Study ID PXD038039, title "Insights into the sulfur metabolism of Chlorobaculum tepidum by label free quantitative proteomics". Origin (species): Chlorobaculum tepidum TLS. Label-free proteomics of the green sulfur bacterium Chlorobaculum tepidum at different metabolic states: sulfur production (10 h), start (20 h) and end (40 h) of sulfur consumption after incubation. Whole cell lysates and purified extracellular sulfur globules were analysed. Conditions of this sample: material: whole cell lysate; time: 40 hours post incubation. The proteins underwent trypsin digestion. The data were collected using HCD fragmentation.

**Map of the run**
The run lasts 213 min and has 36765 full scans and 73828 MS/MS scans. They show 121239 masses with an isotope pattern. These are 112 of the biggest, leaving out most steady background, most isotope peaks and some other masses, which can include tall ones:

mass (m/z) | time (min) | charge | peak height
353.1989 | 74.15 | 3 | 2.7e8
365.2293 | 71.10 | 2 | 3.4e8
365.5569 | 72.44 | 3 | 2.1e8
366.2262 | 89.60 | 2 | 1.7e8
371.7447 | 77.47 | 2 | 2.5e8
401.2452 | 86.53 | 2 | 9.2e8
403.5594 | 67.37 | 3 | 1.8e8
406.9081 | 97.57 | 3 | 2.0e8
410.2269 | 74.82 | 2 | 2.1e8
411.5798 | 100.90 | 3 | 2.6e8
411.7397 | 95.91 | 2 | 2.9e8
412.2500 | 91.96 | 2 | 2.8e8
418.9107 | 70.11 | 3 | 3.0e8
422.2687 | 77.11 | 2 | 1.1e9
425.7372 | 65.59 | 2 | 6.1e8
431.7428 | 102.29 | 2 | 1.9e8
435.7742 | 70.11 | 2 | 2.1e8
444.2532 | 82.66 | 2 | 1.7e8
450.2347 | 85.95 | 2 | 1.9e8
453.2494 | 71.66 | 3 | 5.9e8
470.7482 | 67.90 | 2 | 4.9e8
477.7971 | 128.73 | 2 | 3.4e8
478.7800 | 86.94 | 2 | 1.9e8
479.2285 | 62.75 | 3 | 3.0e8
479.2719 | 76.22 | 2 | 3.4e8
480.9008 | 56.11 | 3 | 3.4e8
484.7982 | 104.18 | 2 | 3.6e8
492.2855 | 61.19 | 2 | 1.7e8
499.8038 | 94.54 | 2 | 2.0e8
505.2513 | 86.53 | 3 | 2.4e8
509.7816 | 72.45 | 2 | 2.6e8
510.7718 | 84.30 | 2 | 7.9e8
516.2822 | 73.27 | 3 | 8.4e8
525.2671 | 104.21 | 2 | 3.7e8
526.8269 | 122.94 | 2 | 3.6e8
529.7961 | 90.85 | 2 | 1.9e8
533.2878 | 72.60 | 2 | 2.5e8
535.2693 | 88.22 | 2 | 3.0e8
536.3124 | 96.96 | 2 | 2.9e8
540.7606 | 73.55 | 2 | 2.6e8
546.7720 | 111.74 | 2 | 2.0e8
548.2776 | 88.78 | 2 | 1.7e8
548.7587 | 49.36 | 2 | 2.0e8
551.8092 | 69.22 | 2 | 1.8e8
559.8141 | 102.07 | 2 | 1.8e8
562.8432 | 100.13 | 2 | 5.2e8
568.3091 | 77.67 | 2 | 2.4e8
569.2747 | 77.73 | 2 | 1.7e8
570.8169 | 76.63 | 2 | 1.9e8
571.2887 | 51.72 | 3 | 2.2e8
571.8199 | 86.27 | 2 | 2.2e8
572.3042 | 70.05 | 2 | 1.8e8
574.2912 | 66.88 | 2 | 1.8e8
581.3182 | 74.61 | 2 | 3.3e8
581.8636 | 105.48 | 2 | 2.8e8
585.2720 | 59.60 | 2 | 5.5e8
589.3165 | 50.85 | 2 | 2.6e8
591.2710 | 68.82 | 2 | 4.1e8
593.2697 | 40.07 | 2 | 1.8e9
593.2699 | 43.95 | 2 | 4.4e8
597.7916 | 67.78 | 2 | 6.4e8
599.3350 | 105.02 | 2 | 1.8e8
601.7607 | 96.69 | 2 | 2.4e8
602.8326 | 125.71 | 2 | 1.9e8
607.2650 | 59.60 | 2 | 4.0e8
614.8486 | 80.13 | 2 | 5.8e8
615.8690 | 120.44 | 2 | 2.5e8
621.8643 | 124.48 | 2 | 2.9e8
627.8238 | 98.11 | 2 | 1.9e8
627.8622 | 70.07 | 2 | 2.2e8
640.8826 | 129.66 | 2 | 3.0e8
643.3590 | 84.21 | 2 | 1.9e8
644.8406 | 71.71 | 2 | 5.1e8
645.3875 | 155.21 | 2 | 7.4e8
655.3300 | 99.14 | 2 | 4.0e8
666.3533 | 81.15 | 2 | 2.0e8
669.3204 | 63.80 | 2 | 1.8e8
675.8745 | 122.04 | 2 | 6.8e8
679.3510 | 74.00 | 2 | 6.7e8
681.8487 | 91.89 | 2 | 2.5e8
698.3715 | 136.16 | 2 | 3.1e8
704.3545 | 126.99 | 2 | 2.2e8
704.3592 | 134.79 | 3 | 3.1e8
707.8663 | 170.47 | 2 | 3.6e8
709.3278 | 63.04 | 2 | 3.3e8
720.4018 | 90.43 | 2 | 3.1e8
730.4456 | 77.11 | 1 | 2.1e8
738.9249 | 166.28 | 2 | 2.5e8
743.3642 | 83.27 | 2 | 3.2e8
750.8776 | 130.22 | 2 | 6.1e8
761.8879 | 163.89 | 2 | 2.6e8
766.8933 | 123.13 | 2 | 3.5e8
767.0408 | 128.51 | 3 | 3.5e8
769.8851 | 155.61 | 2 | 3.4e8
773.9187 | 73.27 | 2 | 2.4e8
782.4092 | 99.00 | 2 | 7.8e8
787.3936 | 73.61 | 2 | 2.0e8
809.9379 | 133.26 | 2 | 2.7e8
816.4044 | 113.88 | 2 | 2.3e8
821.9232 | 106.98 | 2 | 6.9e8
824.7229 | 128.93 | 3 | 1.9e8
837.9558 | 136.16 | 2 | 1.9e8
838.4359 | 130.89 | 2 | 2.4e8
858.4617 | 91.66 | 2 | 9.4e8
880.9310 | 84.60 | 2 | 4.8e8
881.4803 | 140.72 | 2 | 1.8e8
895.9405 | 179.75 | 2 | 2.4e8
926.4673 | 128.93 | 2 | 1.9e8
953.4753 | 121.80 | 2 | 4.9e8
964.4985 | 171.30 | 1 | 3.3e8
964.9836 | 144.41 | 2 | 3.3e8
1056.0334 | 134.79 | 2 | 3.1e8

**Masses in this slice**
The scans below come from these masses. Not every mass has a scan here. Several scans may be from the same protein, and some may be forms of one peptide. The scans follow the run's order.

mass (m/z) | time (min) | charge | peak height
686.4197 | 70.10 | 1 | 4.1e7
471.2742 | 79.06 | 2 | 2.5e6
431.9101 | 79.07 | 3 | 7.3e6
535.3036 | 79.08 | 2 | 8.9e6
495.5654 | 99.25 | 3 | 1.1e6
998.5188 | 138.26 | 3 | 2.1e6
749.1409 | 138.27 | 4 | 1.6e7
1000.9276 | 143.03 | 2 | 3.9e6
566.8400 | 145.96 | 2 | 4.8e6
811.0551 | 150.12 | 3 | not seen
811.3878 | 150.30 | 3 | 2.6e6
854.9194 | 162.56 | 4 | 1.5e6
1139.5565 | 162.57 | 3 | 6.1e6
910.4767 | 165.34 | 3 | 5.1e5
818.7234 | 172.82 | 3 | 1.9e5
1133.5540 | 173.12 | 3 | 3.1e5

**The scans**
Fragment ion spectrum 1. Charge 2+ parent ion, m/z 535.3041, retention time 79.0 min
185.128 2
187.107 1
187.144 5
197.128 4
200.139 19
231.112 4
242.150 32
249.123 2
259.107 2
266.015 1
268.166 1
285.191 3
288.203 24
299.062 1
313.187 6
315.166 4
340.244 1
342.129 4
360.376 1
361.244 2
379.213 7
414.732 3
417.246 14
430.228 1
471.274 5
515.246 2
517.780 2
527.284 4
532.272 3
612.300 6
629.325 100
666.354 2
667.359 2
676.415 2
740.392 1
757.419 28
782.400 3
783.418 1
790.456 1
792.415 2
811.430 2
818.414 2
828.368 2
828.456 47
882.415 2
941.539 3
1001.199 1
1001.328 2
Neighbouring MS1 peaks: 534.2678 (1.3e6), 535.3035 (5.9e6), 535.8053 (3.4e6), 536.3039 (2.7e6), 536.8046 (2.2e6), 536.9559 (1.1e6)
Ion assignments:
* 288.203 = y2
* 417.246 = y3
* 532.272 = y4
* 629.325 = y5
* 315.166 = y5 2+
* 757.419 = y6
* 379.213 = y6 2+
* 828.456 = y7
* 414.732 = y7 2+
* 941.539 = y8
* 471.274 = y8 2+
* 242.150 = b3
* 313.187 = b4
* 782.400 = b8
* 515.246 = y4-NH3
* 612.300 = y5-NH3
* 740.392 = y6-NH3
* 811.430 = y7-NH3
* 285.191 = a4
* 185.128 = int AI
* 200.139 = int AK
* 342.129 = int PDE
What it could be:
* GAIAKPDEIR 0.99
Protein: Acetyl-coenzyme A synthetase (acsA, Q8KBY0)

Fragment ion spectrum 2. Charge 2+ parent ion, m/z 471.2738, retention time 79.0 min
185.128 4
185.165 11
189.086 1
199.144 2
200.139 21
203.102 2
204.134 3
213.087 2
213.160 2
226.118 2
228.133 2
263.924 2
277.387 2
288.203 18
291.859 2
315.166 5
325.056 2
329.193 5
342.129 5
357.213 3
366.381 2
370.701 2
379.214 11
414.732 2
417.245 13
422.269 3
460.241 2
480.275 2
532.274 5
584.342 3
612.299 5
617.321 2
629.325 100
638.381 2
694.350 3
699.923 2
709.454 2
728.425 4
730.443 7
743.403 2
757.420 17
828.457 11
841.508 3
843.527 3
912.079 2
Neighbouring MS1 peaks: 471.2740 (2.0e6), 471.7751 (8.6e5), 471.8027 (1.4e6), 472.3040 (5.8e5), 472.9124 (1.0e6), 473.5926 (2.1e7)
Against scan 1, the neutral mass is about 128.06 Da lighter. The two peak together, so the shorter may have broken off the longer in the ion source. The peaks in common include scan 1's y3, y4, y5, y5 2+, y6, y6 2+, y7 and y7 2+. Moved by the same mass: that scan's b4 to 185.128 (b2 here).
Ion assignments:
* 288.203 = y2
* 417.245 = y3
* 532.274 = y4
* 629.325 = y5
* 315.166 = y5 2+
* 757.420 = y6
* 379.214 = y6 2+
* 828.457 = y7
* 414.732 = y7 2+
* 185.128 = b2
* 612.299 = y5-NH3
* 370.701 = y6-NH3 2+
* 200.139 = int AK
* 213.087 = int PD
* 342.129 = int PDE
What it could be:
* IAKPDEIR 0.99
Protein: Acetyl-coenzyme A synthetase (acsA, Q8KBY0)

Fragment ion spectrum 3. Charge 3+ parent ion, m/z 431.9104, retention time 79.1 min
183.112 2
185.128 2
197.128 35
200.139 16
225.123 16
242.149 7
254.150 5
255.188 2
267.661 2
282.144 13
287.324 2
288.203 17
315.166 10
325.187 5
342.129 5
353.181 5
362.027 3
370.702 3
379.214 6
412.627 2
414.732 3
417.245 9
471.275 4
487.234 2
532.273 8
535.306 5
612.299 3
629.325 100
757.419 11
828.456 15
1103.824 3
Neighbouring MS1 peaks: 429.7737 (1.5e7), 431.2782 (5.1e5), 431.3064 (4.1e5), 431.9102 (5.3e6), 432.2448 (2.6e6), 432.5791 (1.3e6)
Compared with scan 1, the neutral mass is about 224.12 Da heavier. The two peak together, so the shorter may have broken off the longer in the ion source. The peaks in common include scan 1's y4, y5, y5 2+, y6, y6 2+, y7, y7 2+ and y8 2+.
Ion assignments:
* 288.203 = y2
* 417.245 = y3
* 532.273 = y4
* 629.325 = y5
* 315.166 = y5 2+
* 757.419 = y6
* 379.214 = y6 2+
* 828.456 = y7
* 414.732 = y7 2+
* 471.275 = y8 2+
* 535.306 = y10 2+
* 225.123 = b2
* 282.144 = b3
* 353.181 = b4
* 612.299 = y5-NH3
* 370.702 = y6-NH3 2+
* 197.128 = a2
* 254.150 = a3
* 325.187 = a4
* 185.128 = int AI
* 200.139 = int AK
* 242.149 = int IGA
* 342.129 = int PDE
What it could be:
* [Glu->pyro-Glu]-EIGAIAKPDEIR 0.75
Protein: Acetyl-coenzyme A synthetase (acsA, Q8KBY0), if the peptide is right

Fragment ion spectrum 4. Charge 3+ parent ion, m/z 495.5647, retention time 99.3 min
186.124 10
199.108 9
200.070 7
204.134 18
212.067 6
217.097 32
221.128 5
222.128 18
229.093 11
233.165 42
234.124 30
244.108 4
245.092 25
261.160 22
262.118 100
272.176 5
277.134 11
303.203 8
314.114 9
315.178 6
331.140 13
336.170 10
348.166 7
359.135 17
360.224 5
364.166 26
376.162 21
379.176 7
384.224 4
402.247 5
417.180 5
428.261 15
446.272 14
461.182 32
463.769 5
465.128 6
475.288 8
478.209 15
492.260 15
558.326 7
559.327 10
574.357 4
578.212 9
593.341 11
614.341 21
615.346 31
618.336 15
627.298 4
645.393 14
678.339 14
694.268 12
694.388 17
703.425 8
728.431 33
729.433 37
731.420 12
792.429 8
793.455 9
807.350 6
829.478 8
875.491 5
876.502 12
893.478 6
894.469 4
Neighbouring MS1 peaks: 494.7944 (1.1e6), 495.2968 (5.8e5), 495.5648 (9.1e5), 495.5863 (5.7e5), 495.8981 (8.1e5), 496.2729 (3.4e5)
Ion assignments:
* 379.176 = y3
* 492.260 = y4
* 678.339 = y5
* 694.268 = b6
* 807.350 = b7
* 315.178 = y3-CH4SO
* 428.261 = y4-CH4SO
* 614.341 = y5-CH4SO
What it could be:
* KDDDGYIWIM[Oxidation]GR 0.90
Protein: Acetyl-coenzyme A synthetase (acsA, Q8KBY0)

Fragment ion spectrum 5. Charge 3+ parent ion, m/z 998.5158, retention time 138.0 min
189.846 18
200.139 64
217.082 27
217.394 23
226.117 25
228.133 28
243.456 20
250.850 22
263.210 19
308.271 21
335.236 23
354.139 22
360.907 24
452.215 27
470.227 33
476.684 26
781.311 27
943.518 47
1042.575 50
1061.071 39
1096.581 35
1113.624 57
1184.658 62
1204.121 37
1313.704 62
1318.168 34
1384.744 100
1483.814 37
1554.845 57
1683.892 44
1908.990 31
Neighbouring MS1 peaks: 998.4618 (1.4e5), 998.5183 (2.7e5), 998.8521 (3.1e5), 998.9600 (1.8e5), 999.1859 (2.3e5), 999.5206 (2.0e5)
Ion assignments:
* 943.518 = y8
* 1042.575 = y9
* 1113.624 = y10
* 1184.658 = y11
* 1313.704 = y12
* 1384.744 = y13
* 1483.814 = y14
* 1554.845 = y15
* 1683.892 = y16
* 1204.121 = y23 2+
* 1318.168 = y25 2+
* 1096.581 = y10-NH3
* 470.227 = b5-H2O
* 217.082 = int SE
* 354.139 = int SHE
What it could be:
* LGTSEVESALVSHEAVAEAAVVSRPDEIK 0.90
Protein: Acetyl-coenzyme A synthetase (acsA, Q8KBY0)

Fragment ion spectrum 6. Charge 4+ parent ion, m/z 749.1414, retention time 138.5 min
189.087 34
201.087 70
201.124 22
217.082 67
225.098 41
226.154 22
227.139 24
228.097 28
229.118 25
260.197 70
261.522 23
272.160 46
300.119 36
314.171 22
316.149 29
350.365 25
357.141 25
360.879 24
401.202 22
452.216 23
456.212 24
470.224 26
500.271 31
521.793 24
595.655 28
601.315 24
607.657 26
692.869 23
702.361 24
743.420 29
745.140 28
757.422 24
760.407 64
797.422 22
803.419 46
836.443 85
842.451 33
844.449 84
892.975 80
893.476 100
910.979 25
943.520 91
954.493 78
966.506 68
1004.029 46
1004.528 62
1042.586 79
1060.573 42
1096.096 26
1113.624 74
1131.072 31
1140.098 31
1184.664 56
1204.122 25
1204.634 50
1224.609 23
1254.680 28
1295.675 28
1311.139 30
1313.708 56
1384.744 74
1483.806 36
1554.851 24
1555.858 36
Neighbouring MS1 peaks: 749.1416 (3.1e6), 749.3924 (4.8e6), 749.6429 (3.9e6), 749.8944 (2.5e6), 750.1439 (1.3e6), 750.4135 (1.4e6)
The same neutral mass as scan 5, in a different charge state. Recurring here: scan 5's y9, y10, y11, y12, y13, y14, y15 and y23 2+.
Ion assignments:
* 260.197 = y2
* 601.315 = y5
* 757.422 = y6
* 844.449 = y7
* 943.520 = y8
* 1042.586 = y9
* 521.793 = y9 2+
* 1113.624 = y10
* 1184.664 = y11
* 1313.708 = y12
* 1384.744 = y13
* 692.869 = y13 2+
* 1483.806 = y14
* 1554.851 = y15
* 842.451 = y16 2+
* 910.979 = y17 2+
* 607.657 = y17 3+
* 954.493 = y18 2+
* 1004.029 = y19 2+
* 1060.573 = y20 2+
* 1096.096 = y21 2+
* 1204.122 = y23 2+
* 272.160 = b3
* 470.224 = b5-H2O
* 189.087 = int TS
* 201.087 = int EA
* 201.124 = int EV-CO
* 217.082 = int SE
* 225.098 = int SH
* 229.118 = int EV
* 316.149 = int SEV
* 401.202 = int ESAL
* 1004.528 = y19 2+ isotope
* 1204.634 = y23 2+ isotope
* 1555.858 = y15 isotope
What it could be:
* LGTSEVESALVSHEAVAEAAVVSRPDEIK 0.99
Protein: Acetyl-coenzyme A synthetase (acsA, Q8KBY0)

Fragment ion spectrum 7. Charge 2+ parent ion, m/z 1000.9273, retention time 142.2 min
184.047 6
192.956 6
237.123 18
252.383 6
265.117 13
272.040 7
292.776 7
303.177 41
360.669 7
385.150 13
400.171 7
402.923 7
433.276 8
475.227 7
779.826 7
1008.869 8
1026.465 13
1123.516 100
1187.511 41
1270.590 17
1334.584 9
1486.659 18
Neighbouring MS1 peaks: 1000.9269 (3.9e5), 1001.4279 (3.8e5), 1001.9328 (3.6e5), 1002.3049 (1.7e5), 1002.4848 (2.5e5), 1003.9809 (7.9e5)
Ion assignments:
* 303.177 = y3
* 475.227 = y5
* 1187.511 = y11
* 1334.584 = y12
* 265.117 = b2
* 1026.465 = y10-CH4SO
* 1123.516 = y11-CH4SO
* 1270.590 = y12-CH4SO
* 1486.659 = y14-CH4SO
* 237.123 = a2
What it could be:
* TYWSEFPGM[Oxidation]YFTGDGAR 0.90
Protein: Acetyl-coenzyme A synthetase (acsA, Q8KBY0)

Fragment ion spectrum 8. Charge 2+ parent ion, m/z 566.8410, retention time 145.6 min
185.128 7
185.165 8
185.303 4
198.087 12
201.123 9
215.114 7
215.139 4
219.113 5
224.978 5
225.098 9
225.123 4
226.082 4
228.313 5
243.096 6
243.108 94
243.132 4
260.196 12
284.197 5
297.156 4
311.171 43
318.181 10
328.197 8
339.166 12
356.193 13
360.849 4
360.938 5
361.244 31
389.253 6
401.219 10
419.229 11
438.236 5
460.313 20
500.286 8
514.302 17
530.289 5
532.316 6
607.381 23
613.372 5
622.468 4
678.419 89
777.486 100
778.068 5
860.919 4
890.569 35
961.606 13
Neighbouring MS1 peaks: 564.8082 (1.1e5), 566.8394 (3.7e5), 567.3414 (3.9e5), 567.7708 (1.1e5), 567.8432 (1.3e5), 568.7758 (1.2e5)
Ion assignments:
* 260.196 = y2
* 361.244 = y3
* 460.313 = y4
* 607.381 = y5
* 678.419 = y6
* 777.486 = y7
* 890.569 = y8
* 961.606 = y9
* 243.108 = b3
* 356.193 = b4
* 225.098 = b3-H2O
* 226.082 = b3-NH3
* 339.166 = b4-NH3
* 438.236 = b5-NH3
* 215.114 = a3
* 328.197 = a4
* 185.128 = int AL
* 201.123 = int VT
* 215.139 = int TL
* 219.113 = int AF
* 284.197 = int ALV
* 318.181 = int VAF
* 419.229 = int AFVT
What it could be:
* GNALVAFVTLK 0.99
Protein: Acetyl-coenzyme A synthetase (acsA, Q8KBY0)

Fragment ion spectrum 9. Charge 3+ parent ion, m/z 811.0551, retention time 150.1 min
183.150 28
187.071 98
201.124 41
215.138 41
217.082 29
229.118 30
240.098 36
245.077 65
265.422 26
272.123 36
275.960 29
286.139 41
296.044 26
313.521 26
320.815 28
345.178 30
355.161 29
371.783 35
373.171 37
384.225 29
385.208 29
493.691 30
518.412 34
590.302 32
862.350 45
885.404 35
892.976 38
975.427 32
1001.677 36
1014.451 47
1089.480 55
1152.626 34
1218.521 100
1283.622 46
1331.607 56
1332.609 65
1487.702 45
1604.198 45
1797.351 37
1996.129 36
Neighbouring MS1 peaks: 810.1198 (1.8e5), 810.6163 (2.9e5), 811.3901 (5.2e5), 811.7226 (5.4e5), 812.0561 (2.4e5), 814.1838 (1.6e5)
Ion assignments:
* 862.350 = y7
* 975.427 = y8
* 1089.480 = y9
* 1218.521 = y10
* 1331.607 = y11
* 1487.702 = y13
* 272.123 = b3
* 373.171 = b4
* 187.071 = y2-H2O
* 355.161 = b4-H2O
* 345.178 = a4
* 286.139 = int DLG
* 385.208 = int DLGV
* 1332.609 = y11 isotope
What it could be:
* GDVTTLEDLGVIENLREQEDEG 0.90
Protein: Acetyl-coenzyme A synthetase (acsA, Q8KBY0)

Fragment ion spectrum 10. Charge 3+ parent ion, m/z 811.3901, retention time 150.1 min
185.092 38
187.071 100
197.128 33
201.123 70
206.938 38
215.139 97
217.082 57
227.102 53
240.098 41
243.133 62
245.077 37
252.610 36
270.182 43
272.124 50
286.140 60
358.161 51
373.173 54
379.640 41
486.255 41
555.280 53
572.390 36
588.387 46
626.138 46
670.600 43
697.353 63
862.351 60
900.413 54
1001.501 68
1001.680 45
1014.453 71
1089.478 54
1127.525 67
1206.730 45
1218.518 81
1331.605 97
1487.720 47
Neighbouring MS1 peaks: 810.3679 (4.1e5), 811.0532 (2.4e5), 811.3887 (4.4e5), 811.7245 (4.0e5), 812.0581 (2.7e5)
Ion assignments:
* 862.351 = y7
* 1089.478 = y9
* 1218.518 = y10
* 1331.605 = y11
* 272.124 = b3
* 373.173 = b4
* 187.071 = y2-H2O
* 270.182 = int LGV
* 286.140 = int DLG
* 358.161 = int LED
What it could be:
* GDVTTLEDLGVIENLREQEDEG at M+1 0.90
Protein: Acetyl-coenzyme A synthetase (acsA, Q8KBY0)

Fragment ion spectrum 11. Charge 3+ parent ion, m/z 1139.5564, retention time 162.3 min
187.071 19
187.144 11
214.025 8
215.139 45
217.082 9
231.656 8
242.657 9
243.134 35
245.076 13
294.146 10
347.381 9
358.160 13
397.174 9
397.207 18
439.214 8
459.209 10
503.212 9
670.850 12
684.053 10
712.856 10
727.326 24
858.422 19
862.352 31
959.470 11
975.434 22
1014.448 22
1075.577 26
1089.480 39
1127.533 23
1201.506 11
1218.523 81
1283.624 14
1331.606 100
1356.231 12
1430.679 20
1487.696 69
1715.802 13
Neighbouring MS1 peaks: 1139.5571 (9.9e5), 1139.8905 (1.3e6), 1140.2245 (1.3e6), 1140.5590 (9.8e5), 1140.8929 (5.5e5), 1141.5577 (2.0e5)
Compared with scan 9, this peptide measures about 985.50 Da heavier. The peaks in common include scan 9's y7, y8, y9, y10, y11 and y13.
Ion assignments:
* 862.352 = y7
* 975.434 = y8
* 1089.480 = y9
* 1218.523 = y10
* 1331.606 = y11
* 1430.679 = y12
* 1487.696 = y13
* 1715.802 = y15
* 243.134 = b2
* 858.422 = b8
* 187.071 = y2-H2O
* 1201.506 = y10-NH3
* 397.207 = b4-H2O
* 727.326 = b7-H2O
* 215.139 = a2
* 217.082 = int ED-CO
* 245.076 = int ED
* 358.160 = int LED
* 459.209 = int TLED
What it could be:
* ELATSNEIKGDVTTLEDLGVIENLREQEDEG 0.90
Protein: Acetyl-coenzyme A synthetase (acsA, Q8KBY0)

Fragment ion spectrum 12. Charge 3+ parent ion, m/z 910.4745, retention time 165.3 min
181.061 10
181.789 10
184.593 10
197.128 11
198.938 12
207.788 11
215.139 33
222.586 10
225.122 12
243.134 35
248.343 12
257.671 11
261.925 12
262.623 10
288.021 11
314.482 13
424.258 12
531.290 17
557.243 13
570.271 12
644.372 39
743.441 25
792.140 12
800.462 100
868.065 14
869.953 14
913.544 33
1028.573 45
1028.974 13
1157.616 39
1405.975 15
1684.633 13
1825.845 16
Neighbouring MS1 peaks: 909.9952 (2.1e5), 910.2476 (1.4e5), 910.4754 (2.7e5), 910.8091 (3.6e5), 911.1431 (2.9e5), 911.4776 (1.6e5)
Relative to scan 11, this peptide measures about 687.25 Da lighter. Recurring here: that scan's b2. Shifted by that mass: that scan's y10 to 531.290 (y4 here), y11 to 644.372 (y5 here), y12 to 743.441 (y6 here), y13 to 800.462 (y7 here), y15 to 1028.573 (y9 here).
Ion assignments:
* 531.290 = y4
* 644.372 = y5
* 743.441 = y6
* 800.462 = y7
* 913.544 = y8
* 1028.573 = y9
* 1157.616 = y10
* 243.134 = b2
* 225.122 = b2-H2O
* 215.139 = a2
What it could be:
* ELATSNEIKGDVTTLEDLGVIENLR 0.90
Protein: Acetyl-coenzyme A synthetase (acsA, Q8KBY0)

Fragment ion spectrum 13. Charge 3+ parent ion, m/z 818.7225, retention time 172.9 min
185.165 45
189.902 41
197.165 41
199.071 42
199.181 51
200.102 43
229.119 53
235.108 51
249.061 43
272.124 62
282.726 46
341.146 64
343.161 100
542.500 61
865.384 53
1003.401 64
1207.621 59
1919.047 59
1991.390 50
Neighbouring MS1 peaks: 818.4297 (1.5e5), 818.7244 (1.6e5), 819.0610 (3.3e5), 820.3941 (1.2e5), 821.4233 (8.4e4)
Ion assignments: none made
What it could be: not identified

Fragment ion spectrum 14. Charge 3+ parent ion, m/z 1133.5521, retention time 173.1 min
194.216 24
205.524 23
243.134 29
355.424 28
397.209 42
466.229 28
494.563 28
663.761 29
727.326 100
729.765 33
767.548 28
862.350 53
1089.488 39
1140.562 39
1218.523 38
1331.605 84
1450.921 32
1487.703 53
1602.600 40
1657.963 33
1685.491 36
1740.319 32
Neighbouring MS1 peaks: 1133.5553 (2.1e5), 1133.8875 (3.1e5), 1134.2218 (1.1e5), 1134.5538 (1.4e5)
Ion assignments:
* 862.350 = y7
* 1089.488 = y9
* 1218.523 = y10
* 1331.605 = y11
* 1487.703 = y13
* 243.134 = b2
* 727.326 = b7
* 1140.562 = b11
* 397.209 = b4-H2O
* 466.229 = b5-H2O
What it could be:
* ELATS[Dehydrated]NEIKGDVTTLEDLGVIENLREQEDEG 0.20
* ELAT[Dehydrated]SNEIKGDVTTLEDLGVIENLREQEDEG 0.10
The peaks do not settle the modification site.
Protein: Acetyl-coenzyme A synthetase (acsA, Q8KBY0), if the peptide is right

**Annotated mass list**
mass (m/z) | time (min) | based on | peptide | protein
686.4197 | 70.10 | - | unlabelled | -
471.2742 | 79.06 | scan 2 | IAKPDEIR | acsA
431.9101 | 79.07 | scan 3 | [Glu->pyro-Glu]-EIGAIAKPDEIR (uncertain) | acsA, if the peptide is right
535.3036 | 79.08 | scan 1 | GAIAKPDEIR | acsA
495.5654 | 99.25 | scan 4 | KDDDGYIWIM[Oxidation]GR | acsA
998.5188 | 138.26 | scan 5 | LGTSEVESALVSHEAVAEAAVVSRPDEIK | acsA
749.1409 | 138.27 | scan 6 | LGTSEVESALVSHEAVAEAAVVSRPDEIK | acsA
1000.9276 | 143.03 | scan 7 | TYWSEFPGM[Oxidation]YFTGDGAR | acsA
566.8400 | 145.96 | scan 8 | GNALVAFVTLK | acsA
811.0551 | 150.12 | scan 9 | GDVTTLEDLGVIENLREQEDEG | acsA
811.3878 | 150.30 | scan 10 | GDVTTLEDLGVIENLREQEDEG at M+1 | acsA
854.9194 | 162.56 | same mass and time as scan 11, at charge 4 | ELATSNEIKGDVTTLEDLGVIENLREQEDEG | acsA
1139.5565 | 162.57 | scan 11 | ELATSNEIKGDVTTLEDLGVIENLREQEDEG | acsA
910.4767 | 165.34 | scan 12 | ELATSNEIKGDVTTLEDLGVIENLR | acsA
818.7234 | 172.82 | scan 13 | unlabelled | -
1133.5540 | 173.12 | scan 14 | ELATS[Dehydrated]NEIKGDVTTLEDLGVIENLREQEDEG (only a guess) | acsA, if the peptide is right

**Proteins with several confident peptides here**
- Scans 1, 2, 4, 5, 6, 7, 8, 9, 10, 11 and 12: 9 peptides of Acetyl-coenzyme A synthetase (acsA, Q8KBY0). These scans cover residues 499-527, 539-578, 600-609 and 629-659 of its 659 residues. Scans 3 and 14 may belong here too.